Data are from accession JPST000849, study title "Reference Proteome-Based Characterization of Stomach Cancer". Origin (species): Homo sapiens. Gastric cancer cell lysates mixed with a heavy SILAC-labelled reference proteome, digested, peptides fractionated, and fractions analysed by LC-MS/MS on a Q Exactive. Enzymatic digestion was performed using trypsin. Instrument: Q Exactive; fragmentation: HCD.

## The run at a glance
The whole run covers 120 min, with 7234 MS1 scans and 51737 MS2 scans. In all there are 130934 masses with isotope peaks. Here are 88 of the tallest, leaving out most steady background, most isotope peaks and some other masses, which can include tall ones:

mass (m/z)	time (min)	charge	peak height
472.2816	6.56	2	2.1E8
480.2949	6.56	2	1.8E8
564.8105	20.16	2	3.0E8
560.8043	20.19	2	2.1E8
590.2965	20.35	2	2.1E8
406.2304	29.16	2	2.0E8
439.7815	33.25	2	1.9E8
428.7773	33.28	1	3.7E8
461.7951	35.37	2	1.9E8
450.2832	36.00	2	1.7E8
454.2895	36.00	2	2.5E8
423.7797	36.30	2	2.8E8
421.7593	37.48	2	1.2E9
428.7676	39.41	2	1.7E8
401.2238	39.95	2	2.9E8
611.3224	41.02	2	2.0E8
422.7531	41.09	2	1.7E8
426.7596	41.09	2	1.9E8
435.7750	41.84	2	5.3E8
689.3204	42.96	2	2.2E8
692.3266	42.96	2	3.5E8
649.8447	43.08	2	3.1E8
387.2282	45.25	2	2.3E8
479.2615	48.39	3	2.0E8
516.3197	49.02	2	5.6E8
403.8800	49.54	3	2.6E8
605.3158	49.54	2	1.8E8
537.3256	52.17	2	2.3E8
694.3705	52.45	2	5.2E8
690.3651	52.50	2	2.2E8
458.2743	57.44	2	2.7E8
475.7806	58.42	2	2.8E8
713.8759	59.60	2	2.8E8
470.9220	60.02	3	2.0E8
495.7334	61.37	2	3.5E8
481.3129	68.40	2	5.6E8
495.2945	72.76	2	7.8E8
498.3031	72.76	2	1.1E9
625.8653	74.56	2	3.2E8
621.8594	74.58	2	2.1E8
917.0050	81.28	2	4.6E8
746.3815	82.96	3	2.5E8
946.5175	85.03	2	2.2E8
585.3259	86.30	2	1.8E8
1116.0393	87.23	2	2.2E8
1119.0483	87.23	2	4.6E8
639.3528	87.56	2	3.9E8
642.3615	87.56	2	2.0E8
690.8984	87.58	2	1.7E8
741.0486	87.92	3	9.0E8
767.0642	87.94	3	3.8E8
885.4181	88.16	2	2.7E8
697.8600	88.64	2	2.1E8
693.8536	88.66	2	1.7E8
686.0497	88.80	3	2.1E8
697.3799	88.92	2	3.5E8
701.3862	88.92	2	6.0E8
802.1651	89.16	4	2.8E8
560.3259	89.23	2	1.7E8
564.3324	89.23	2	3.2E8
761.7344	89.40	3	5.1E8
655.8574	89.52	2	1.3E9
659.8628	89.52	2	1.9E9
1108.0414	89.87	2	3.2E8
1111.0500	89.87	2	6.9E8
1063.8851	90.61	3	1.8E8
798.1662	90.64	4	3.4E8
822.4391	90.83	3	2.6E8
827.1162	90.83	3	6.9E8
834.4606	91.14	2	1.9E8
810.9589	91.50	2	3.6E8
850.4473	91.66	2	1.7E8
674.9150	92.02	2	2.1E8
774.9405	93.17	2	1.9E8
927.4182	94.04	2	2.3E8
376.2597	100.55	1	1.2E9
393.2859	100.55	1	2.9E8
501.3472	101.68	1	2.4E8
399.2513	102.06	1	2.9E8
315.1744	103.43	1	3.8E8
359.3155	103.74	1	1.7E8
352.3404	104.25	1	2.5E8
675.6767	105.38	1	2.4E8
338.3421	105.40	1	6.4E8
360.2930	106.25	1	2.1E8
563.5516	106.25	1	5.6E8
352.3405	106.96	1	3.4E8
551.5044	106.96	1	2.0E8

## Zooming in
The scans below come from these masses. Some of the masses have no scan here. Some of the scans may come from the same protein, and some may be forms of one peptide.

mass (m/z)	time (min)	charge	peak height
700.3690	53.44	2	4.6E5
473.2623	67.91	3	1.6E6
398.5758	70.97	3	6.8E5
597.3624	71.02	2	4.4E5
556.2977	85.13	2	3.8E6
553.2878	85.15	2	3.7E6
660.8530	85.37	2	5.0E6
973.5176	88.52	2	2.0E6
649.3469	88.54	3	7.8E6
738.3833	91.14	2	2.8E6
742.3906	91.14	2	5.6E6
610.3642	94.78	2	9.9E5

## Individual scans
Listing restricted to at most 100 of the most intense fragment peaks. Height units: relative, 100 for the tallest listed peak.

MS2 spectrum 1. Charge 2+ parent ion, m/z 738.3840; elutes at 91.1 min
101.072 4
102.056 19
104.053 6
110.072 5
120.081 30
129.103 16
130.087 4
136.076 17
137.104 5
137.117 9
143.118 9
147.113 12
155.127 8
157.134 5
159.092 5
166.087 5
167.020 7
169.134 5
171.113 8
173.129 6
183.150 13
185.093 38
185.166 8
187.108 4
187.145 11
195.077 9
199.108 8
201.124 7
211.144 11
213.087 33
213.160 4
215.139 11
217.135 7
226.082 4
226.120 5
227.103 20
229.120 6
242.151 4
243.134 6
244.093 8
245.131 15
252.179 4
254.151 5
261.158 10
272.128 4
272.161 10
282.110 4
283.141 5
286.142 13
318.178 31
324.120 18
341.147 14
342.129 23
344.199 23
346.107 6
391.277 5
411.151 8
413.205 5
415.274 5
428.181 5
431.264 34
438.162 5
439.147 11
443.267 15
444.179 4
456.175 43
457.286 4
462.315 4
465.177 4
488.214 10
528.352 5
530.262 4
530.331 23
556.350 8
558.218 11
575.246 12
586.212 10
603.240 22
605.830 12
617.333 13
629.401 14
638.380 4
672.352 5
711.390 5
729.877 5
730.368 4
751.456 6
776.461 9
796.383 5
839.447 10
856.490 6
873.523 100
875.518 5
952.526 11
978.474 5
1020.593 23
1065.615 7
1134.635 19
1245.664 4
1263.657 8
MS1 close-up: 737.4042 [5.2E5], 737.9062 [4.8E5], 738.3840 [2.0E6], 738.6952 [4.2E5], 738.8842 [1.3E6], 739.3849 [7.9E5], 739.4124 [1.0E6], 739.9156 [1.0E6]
Ion assignments:
m/z 102.056: Imm-E
m/z 120.081: Imm-F
m/z 129.103: y1-H2O
m/z 130.087: y1-NH3
m/z 143.118: internal-LG-CO
m/z 147.113: y1
m/z 171.113: internal-LG
m/z 185.093: a2
m/z 185.166: internal-VL-CO
m/z 195.077: b2-H2O
m/z 199.108: internal-PE-CO
m/z 213.087: b2
m/z 213.160: internal-VL
m/z 217.135: internal-FP-CO
m/z 226.082: internal-EN-H2O
m/z 227.103: internal-PE
m/z 244.093: internal-EN
m/z 245.131: internal-FP
m/z 261.158: y2
m/z 318.178: y3
m/z 324.120: b3-H2O
m/z 341.147: internal-PEN
m/z 342.129: b3
m/z 344.199: internal-PFV
m/z 428.181: a4
m/z 431.264: y4
m/z 438.162: b4-H2O
m/z 439.147: b4-NH3
m/z 443.267: internal-PFVV
m/z 456.175: b4
m/z 488.214: internal-PENF
m/z 530.331: y5
m/z 556.350: internal-PFVVL
m/z 575.246: a5
m/z 586.212: b5-NH3
m/z 603.240: b5
m/z 629.401: y6
m/z 672.352: y12-NH3^2
m/z 729.877: precursor-NH3^2
m/z 776.461: y7
m/z 856.490: y8-NH3
m/z 873.523: y8
m/z 1020.593: y9
m/z 1134.635: y10
m/z 1245.664: y11-H2O
Peptide matches:
1) DPENFPFVVLGNK [0.99]
Source protein: Ras-related protein Rab-7a (RAB7A, P51149)

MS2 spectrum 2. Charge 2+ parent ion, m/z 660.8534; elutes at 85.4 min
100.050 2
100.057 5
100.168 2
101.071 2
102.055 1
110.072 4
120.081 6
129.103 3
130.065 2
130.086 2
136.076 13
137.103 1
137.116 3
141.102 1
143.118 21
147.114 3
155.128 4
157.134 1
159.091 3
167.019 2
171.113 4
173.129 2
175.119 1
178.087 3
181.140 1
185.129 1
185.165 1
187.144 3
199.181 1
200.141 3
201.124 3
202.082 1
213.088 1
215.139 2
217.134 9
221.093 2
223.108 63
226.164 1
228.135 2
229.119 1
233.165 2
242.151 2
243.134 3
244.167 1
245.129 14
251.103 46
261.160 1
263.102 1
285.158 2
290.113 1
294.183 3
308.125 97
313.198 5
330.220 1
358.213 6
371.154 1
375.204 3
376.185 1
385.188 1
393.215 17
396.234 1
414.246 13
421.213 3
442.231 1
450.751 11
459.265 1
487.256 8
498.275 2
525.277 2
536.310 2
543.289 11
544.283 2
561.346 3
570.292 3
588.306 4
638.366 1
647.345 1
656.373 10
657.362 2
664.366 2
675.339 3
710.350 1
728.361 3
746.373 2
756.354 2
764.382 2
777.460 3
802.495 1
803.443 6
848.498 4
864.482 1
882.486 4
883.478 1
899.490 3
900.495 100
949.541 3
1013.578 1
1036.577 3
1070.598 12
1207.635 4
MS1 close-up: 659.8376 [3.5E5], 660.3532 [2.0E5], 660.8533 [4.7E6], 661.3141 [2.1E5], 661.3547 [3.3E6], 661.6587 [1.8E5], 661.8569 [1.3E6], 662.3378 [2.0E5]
Ion assignments:
m/z 102.055: Imm-E
m/z 120.081: Imm-F
m/z 136.076: Imm-Y
m/z 137.116: y1-H2O
m/z 143.118: internal-GI-CO
m/z 155.128: y1
m/z 171.113: internal-GI
m/z 215.139: internal-IE-CO
m/z 217.134: internal-PF-CO
m/z 221.093: internal-YG
m/z 223.108: a2
m/z 226.164: y2
m/z 233.165: internal-FI-CO
m/z 243.134: internal-IE
m/z 245.129: internal-PF
m/z 251.103: b2
m/z 261.160: internal-FI
m/z 290.113: b3-H2O
m/z 308.125: b3
m/z 313.198: y3
m/z 358.213: internal-IPF
m/z 393.215: y7-H2O^2
m/z 396.234: y4-H2O
m/z 414.246: y4
m/z 421.213: b4
m/z 450.751: y8^2
m/z 487.256: internal-PFIE
m/z 525.277: y5-H2O
m/z 543.289: y5
m/z 588.306: internal-PFIET
m/z 638.366: y6-H2O
m/z 656.373: y6
m/z 675.339: internal-PFIETS
m/z 803.443: y7
m/z 882.486: y8-H2O
m/z 900.495: y8
m/z 1013.578: y9
m/z 1070.598: y10
Peptide matches:
1) SYGIPFIETSAK[Label:13C(6)15N(2)] [0.99]
Source protein: GTPase KRas (KRAS, P01116) (or a close relative)

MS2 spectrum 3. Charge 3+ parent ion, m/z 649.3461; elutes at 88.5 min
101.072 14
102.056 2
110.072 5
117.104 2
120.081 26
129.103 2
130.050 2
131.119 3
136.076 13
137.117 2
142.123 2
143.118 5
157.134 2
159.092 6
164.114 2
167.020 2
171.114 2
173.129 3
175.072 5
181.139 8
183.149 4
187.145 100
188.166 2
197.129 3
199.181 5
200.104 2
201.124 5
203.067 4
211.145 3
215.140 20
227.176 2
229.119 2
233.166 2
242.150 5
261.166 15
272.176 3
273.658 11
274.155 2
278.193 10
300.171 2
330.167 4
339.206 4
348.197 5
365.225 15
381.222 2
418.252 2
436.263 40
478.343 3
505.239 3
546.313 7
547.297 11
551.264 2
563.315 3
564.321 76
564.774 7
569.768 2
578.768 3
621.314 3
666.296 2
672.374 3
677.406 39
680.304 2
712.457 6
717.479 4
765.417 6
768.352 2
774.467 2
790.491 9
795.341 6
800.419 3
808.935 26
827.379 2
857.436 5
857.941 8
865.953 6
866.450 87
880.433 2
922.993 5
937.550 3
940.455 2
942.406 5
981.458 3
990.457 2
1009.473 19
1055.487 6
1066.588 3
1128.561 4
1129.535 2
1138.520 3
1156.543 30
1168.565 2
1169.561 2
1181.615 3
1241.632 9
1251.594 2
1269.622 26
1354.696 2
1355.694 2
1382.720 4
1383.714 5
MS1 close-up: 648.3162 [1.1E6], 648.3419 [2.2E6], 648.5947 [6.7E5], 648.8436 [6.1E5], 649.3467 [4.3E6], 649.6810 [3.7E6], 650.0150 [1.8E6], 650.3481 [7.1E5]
Ion assignments:
m/z 101.072: Imm-Q
m/z 102.056: Imm-E
m/z 120.081: Imm-F
m/z 159.092: Imm-W
m/z 164.114: y1-NH3
m/z 175.072: internal-DS-CO
m/z 181.139: y1
m/z 187.145: a2
m/z 197.129: b2-H2O
m/z 199.181: internal-LI-CO
m/z 200.104: internal-QA
m/z 201.124: internal-LD-CO
m/z 203.067: internal-DS
m/z 215.140: b2
m/z 227.176: internal-LI
m/z 229.119: internal-LD
m/z 242.150: internal-IQ
m/z 261.166: y2-NH3
m/z 273.658: y5-H2O^2
m/z 278.193: y2
m/z 330.167: b3
m/z 339.206: y6^2
m/z 348.197: y3-NH3
m/z 365.225: y3
m/z 418.252: y4-H2O
m/z 436.263: y4
m/z 505.239: b8^2
m/z 546.313: y5-H2O
m/z 547.297: y5-NH3
m/z 564.321: y5
m/z 569.768: b9-H2O^2
m/z 578.768: b9^2
m/z 672.374: y11^2
m/z 677.406: y6
m/z 765.417: y12^2
m/z 790.491: y7
m/z 800.419: y13-NH3^2
m/z 808.935: y13^2
m/z 857.436: y14-H2O^2
m/z 857.941: y14-NH3^2
m/z 866.450: y14^2
m/z 880.433: b7
m/z 922.993: y15^2
m/z 937.550: y8
m/z 1009.473: b8
m/z 1138.520: b9-H2O
m/z 1156.543: b9
m/z 1241.632: a10
m/z 1269.622: b10
m/z 1382.720: b11
m/z 1383.714: b11+i
Peptide matches:
1) TLDSWR[Label:13C(6)]DEFLIQASPR[Label:13C(6)] [0.99]
Source protein: Ras-related protein Rab-7a (RAB7A, P51149)

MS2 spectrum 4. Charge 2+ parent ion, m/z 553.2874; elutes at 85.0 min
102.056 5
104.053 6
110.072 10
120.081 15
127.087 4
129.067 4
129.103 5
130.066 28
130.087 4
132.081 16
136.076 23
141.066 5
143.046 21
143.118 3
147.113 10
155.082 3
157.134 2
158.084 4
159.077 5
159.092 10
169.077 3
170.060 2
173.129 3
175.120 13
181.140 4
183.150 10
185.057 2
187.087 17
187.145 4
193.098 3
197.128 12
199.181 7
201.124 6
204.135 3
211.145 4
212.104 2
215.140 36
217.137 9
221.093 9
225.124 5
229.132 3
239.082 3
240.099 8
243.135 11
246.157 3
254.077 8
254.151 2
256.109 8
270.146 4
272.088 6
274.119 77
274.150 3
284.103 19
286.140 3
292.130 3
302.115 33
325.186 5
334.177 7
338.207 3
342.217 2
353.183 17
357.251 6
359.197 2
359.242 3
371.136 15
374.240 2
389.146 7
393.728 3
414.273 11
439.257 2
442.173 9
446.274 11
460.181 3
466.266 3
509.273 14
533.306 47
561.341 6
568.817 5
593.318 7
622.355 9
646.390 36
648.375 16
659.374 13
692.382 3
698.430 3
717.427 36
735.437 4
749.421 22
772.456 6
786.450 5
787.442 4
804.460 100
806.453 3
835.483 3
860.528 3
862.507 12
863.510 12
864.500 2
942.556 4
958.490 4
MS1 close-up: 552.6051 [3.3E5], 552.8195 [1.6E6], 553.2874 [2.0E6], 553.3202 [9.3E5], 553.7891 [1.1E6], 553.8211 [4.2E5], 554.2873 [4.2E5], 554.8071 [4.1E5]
Ion assignments:
m/z 141.066: internal-SA-H2O
m/z 159.077: internal-SA
m/z 159.092: Imm-W
m/z 173.129: internal-LS-CO
m/z 175.120: y1
m/z 201.124: internal-LS
m/z 229.132: y2-NH3
m/z 246.157: y2
m/z 274.119: a2
m/z 284.103: b2-H2O
m/z 302.115: b2
m/z 342.217: y3-NH3
m/z 359.242: y3
m/z 371.136: b3-H2O
m/z 389.146: b3
m/z 393.728: y8-H2O^2
m/z 442.173: b4-H2O
m/z 446.274: y4
m/z 460.181: b4
m/z 533.306: y5
m/z 646.390: y6
m/z 717.427: y7
m/z 786.450: y8-H2O
m/z 804.460: y8
Peptide matches:
1) DWSALSSLAR [0.99]
Source protein: Ladinin-1 (LAD1, O00515)
Likely co-fragmented peptide: ELLTSFGPLK/2 at m/z 552.82, with y1 147.113, b2 243.135, y3 357.251, y4 414.273, y5 561.341, y6 648.375, y7 749.421, y8 862.507

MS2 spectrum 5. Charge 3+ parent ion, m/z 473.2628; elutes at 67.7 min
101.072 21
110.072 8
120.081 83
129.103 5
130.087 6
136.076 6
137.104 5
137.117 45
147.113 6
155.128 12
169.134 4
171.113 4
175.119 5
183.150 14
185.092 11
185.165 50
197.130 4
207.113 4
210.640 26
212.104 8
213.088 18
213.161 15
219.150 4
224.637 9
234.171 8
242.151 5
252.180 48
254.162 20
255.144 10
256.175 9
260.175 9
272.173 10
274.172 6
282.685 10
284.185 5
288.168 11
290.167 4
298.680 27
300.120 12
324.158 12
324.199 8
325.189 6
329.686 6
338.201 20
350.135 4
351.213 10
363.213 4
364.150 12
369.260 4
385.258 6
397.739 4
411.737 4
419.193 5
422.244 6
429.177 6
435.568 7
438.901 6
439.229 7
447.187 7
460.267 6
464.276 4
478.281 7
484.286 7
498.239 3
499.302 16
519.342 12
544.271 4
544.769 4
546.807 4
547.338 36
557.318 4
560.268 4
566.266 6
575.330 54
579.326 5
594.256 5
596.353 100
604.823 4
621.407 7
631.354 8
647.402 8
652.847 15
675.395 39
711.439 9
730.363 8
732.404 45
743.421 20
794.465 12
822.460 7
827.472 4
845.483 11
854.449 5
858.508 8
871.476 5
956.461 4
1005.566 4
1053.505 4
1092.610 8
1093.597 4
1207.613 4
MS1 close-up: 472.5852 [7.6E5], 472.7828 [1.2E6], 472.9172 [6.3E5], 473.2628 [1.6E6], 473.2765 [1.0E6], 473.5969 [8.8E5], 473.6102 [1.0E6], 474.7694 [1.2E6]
Ion assignments:
m/z 120.081: Imm-F
m/z 137.117: y1-H2O
m/z 155.128: y1
m/z 183.150: a2
m/z 234.171: y2-H2O
m/z 252.180: y2
m/z 288.168: y5^2
m/z 300.120: internal-PDS
m/z 324.158: internal-PPE
m/z 350.135: internal-DSF
m/z 363.213: y3-H2O
m/z 435.568: y11^3
m/z 447.187: internal-PDSF
m/z 460.267: y4-H2O
m/z 478.281: y4
m/z 546.807: y9^2
m/z 557.318: y5-H2O
m/z 560.268: b5
m/z 575.330: y5
m/z 594.256: internal-PDSFF
m/z 652.847: y11^2
m/z 711.439: y6
m/z 730.363: internal-PDSFFK[Label:13C(6)15N(2)]
m/z 858.508: y7
m/z 1005.566: y8
m/z 1092.610: y9
Peptide matches:
1) LPDSFFK[Label:13C(6)15N(2)]PPEPK[Label:13C(6)15N(2)] [0.99]
Source protein: Transcriptional coactivator YAP1 (YAP1, P46937)

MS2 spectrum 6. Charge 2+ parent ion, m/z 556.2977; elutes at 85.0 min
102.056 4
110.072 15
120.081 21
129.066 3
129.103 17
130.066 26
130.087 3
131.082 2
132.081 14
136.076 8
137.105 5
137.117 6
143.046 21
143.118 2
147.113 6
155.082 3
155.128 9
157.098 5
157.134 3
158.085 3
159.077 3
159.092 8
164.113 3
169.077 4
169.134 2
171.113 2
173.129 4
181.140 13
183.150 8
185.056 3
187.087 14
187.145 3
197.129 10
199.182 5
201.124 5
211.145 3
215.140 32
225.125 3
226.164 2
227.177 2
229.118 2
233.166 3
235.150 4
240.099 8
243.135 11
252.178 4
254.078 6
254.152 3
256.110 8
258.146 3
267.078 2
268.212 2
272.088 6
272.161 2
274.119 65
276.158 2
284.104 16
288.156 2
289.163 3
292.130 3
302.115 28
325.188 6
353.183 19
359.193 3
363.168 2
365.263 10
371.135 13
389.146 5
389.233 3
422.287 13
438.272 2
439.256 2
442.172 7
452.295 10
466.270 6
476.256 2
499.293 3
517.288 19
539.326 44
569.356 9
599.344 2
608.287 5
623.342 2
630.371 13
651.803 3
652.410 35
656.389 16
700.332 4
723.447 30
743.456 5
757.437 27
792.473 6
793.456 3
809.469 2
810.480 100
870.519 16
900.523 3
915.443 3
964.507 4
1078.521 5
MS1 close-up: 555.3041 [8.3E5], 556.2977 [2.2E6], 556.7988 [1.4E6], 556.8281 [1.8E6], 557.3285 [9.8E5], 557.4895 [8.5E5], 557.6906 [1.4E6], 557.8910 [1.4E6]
Compared with scan 4, the neutral mass is about 6.02 Da heavier. Recurring here: that scan's b2 and b3. Moved by the same mass: scan 4's y1 to 181.140, y2 to 252.178, y3 to 365.263, y4 to 452.295, y5 to 539.326.
Ion assignments:
m/z 131.082: internal-SA-CO
m/z 159.077: internal-SA
m/z 159.092: Imm-W
m/z 164.113: y1-NH3
m/z 173.129: internal-LS-CO
m/z 181.140: y1
m/z 201.124: internal-LS
m/z 235.150: y2-NH3
m/z 252.178: y2
m/z 254.152: internal-SAL-H2O
m/z 272.161: internal-SAL
m/z 274.119: a2
m/z 284.104: b2-H2O
m/z 288.156: internal-LSS
m/z 302.115: b2
m/z 359.193: internal-SALS
m/z 365.263: y3
m/z 371.135: b3-H2O
m/z 389.146: b3
m/z 442.172: b4-H2O
m/z 452.295: y4
m/z 539.326: y5
m/z 652.410: y6
m/z 723.447: y7
m/z 792.473: y8-H2O
m/z 793.456: y8-NH3
m/z 810.480: y8
Peptide matches:
1) DWSALSSLAR[Label:13C(6)] [0.99]
Source protein: Ladinin-1 (LAD1, O00515)

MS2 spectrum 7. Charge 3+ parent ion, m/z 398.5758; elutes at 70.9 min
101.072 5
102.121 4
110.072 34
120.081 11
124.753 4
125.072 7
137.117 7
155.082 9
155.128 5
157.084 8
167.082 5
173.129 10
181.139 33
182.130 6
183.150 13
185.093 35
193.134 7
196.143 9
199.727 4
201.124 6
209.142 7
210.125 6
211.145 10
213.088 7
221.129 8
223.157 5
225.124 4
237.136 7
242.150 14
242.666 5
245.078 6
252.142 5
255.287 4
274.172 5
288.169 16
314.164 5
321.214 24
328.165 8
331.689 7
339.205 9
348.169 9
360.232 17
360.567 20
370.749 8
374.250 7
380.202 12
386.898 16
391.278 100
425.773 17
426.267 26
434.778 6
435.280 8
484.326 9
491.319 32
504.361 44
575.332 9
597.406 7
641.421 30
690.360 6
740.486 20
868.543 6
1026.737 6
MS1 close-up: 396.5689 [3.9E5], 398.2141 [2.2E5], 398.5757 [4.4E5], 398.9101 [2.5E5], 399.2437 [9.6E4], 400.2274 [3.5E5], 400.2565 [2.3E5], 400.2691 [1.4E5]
Ion assignments:
m/z 101.072: Imm-Q
m/z 110.072: Imm-H
m/z 181.139: y1
m/z 183.150: internal-PL-CO
m/z 185.093: a2
m/z 196.143: y3^2
m/z 209.142: internal-VH-CO
m/z 211.145: internal-PL
m/z 213.088: b2
m/z 237.136: internal-VH
m/z 242.150: internal-LQ
m/z 321.214: y5^2
m/z 339.205: internal-PLQ
m/z 360.232: y9^3
m/z 360.567: y9^3+i
m/z 370.749: y6^2
m/z 374.250: y3-NH3
m/z 391.278: y3
m/z 426.267: y7-NH3^2
m/z 434.778: y7^2
m/z 491.319: y8^2
m/z 504.361: y4
m/z 575.332: internal-PLQVH
m/z 641.421: y5
m/z 690.360: b6
m/z 740.486: y6
m/z 868.543: y7
Peptide matches:
1) DPLQVHLPLR[Label:13C(6)] [0.99]
Source protein: Calcium uniporter protein, mitochondrial (MCU, Q8NE86)

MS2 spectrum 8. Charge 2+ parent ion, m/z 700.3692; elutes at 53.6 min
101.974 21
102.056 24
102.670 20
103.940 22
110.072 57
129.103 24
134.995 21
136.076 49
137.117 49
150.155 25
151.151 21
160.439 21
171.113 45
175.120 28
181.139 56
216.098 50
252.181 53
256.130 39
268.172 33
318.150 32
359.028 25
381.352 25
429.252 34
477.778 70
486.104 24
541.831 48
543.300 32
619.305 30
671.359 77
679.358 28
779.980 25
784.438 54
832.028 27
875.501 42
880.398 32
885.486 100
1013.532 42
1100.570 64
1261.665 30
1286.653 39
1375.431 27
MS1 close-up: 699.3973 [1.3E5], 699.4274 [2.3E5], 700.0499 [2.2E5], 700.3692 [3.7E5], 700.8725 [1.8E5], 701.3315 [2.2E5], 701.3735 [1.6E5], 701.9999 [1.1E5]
Ion assignments:
m/z 102.056: Imm-E
m/z 171.113: b2
m/z 181.139: y1
m/z 268.172: y2
m/z 543.300: y4
m/z 671.359: y5
m/z 784.438: y6
m/z 885.486: y7
m/z 1013.532: y8
m/z 1100.570: y9
m/z 1286.653: y11
Peptide matches:
1) LGESQTLQQFSR[Label:13C(6)] [0.99]
Source protein: Spectrin alpha chain, non-erythrocytic 1 (SPTAN1, Q13813)

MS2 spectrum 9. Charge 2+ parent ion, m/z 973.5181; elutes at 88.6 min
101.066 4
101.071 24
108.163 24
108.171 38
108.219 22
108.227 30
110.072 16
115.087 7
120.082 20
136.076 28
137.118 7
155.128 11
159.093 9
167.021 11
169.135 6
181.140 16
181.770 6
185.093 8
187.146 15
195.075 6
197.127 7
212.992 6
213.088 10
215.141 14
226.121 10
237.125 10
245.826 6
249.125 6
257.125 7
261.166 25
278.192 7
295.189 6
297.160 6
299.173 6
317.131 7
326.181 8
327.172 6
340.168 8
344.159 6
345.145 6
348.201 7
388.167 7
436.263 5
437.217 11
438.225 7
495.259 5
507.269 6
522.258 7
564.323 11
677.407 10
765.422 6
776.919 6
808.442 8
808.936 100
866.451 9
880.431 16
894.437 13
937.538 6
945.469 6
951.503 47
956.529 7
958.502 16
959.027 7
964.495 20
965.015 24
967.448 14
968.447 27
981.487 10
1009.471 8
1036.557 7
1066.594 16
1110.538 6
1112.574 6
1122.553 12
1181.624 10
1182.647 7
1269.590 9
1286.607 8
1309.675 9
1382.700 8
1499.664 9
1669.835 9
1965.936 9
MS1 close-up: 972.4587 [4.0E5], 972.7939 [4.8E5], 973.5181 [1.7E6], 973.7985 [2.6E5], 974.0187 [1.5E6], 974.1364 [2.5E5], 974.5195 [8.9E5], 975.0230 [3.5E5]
The same neutral mass as scan 3, at another charge and at about the same time. Recurring here: that scan's y1, y2, y4, y5, y6, y12^2, y13^2 and y14^2.
Ion assignments:
m/z 101.071: Imm-Q
m/z 120.082: Imm-F
m/z 159.093: Imm-W
m/z 181.140: y1
m/z 187.146: a2
m/z 197.127: b2-H2O
m/z 215.141: b2
m/z 261.166: y2-NH3
m/z 278.192: y2
m/z 348.201: y3-NH3
m/z 436.263: y4
m/z 564.323: y5
m/z 677.407: y6
m/z 765.422: y12^2
m/z 808.936: y13^2
m/z 866.451: y14^2
m/z 880.431: b7
m/z 965.015: precursor-NH3^2
m/z 1009.471: b8
m/z 1066.594: y9
m/z 1181.624: y10
m/z 1382.700: b11
Peptide matches:
1) TLDSWR[Label:13C(6)]DEFLIQASPR[Label:13C(6)] [0.99]
Source protein: Ras-related protein Rab-7a (RAB7A, P51149)

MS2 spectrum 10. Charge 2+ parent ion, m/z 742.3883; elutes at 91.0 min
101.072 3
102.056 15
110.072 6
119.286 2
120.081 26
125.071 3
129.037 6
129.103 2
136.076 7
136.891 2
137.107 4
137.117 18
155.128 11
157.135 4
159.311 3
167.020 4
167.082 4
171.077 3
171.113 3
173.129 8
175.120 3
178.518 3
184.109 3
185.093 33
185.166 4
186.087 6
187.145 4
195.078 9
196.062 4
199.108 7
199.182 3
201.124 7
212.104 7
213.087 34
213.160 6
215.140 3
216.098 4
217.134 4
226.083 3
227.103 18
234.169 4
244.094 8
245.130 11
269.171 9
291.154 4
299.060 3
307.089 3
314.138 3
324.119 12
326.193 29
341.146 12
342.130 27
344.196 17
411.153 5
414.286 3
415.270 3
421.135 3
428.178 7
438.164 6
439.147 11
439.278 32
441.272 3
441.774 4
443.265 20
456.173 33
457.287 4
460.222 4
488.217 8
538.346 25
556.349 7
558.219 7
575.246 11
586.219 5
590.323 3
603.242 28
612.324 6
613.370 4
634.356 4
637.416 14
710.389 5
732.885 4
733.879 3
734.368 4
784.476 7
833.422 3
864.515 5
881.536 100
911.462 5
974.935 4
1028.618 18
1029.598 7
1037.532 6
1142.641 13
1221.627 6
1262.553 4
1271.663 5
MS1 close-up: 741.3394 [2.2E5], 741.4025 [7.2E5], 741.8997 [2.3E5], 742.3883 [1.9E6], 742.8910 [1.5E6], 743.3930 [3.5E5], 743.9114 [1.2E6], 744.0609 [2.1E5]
Against scan 1, the neutral mass is about 8.01 Da heavier. Recurring here: scan 1's b2, b3, b4 and b5. Moved by the same mass: that scan's y1 to 155.128, y2 to 269.171, y3 to 326.193, y4 to 439.278, y5 to 538.346.
Ion assignments:
m/z 102.056: Imm-E
m/z 120.081: Imm-F
m/z 137.117: y1-H2O
m/z 155.128: y1
m/z 171.113: internal-LG
m/z 185.093: a2
m/z 185.166: internal-VL-CO
m/z 195.078: b2-H2O
m/z 199.108: internal-PE-CO
m/z 213.087: b2
m/z 213.160: internal-VL
m/z 216.098: internal-EN-CO
m/z 217.134: internal-FP-CO
m/z 226.083: internal-EN-H2O
m/z 227.103: internal-PE
m/z 244.094: internal-EN
m/z 245.130: internal-FP
m/z 269.171: y2
m/z 314.138: a3
m/z 324.119: b3-H2O
m/z 326.193: y3
m/z 341.146: internal-PEN
m/z 342.130: b3
m/z 344.196: internal-PFV
m/z 428.178: a4
m/z 438.164: b4-H2O
m/z 439.147: b4-NH3
m/z 439.278: y4
m/z 441.272: y8^2
m/z 443.265: internal-PFVV
m/z 456.173: b4
m/z 488.217: internal-PENF
m/z 538.346: y5
m/z 556.349: internal-PFVVL
m/z 575.246: a5
m/z 586.219: b5-NH3
m/z 603.242: b5
m/z 613.370: internal-PFVVLG
m/z 637.416: y6
m/z 733.879: precursor-NH3^2
m/z 784.476: y7
m/z 864.515: y8-NH3
m/z 881.536: y8
m/z 1142.641: y10
Peptide matches:
1) DPENFPFVVLGNK[Label:13C(6)15N(2)] [0.99]
Source protein: Ras-related protein Rab-7a (RAB7A, P51149)

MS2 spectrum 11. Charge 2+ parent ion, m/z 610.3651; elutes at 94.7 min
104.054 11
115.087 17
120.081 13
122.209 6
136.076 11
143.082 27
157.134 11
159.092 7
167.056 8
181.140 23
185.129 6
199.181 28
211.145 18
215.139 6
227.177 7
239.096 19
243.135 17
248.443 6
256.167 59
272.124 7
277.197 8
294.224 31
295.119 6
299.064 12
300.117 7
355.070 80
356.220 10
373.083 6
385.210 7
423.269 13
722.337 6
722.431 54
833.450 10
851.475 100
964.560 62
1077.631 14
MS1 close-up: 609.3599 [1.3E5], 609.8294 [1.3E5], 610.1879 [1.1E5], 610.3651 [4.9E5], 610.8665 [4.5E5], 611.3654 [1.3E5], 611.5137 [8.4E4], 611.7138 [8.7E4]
Ion assignments:
m/z 115.087: a2
m/z 143.082: b2
m/z 157.134: internal-AL-CO
m/z 159.092: Imm-W
m/z 181.140: y1
m/z 185.129: internal-AL
m/z 199.181: internal-LL-CO
m/z 215.139: internal-LE-CO
m/z 227.177: internal-LL
m/z 243.135: internal-LE
m/z 256.167: b3
m/z 277.197: y2-NH3
m/z 294.224: y2
m/z 356.220: internal-LLE
m/z 423.269: y3
m/z 722.431: y5
m/z 851.475: y6
m/z 964.560: y7
Peptide matches:
1) AALLELWELR[Label:13C(6)] [0.99]
Source protein: Spectrin alpha chain, non-erythrocytic 1 (SPTAN1, Q13813)

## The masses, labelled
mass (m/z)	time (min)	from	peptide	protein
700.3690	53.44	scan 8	LGESQTLQQFSR[Label:13C(6)]	SPTAN1
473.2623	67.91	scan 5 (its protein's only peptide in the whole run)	LPDSFFK[Label:13C(6)15N(2)]PPEPK[Label:13C(6)15N(2)]	YAP1 (rests on one peptide)
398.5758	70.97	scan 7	DPLQVHLPLR[Label:13C(6)]	MCU
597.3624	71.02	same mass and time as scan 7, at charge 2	DPLQVHLPLR[Label:13C(6)]	MCU
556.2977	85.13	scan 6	DWSALSSLAR[Label:13C(6)]	LAD1
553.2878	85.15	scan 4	DWSALSSLAR	LAD1
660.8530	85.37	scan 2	SYGIPFIETSAK[Label:13C(6)15N(2)]	KRAS (or a close relative)
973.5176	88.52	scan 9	TLDSWR[Label:13C(6)]DEFLIQASPR[Label:13C(6)]	RAB7A
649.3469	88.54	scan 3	TLDSWR[Label:13C(6)]DEFLIQASPR[Label:13C(6)]	RAB7A
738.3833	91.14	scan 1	DPENFPFVVLGNK	RAB7A
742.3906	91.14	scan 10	DPENFPFVVLGNK[Label:13C(6)15N(2)]	RAB7A
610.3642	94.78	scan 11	AALLELWELR[Label:13C(6)]	SPTAN1

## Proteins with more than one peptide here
- Scans 1, 3, 9 and 10: 2 peptides of Ras-related protein Rab-7a (RAB7A, P51149). These scans cover residues 98-126 of its 207 residues.
- Scans 8 and 11: 2 peptides of Spectrin alpha chain, non-erythrocytic 1 (SPTAN1, Q13813). These scans cover residues 450-459 and 1547-1558 of its 2472 residues.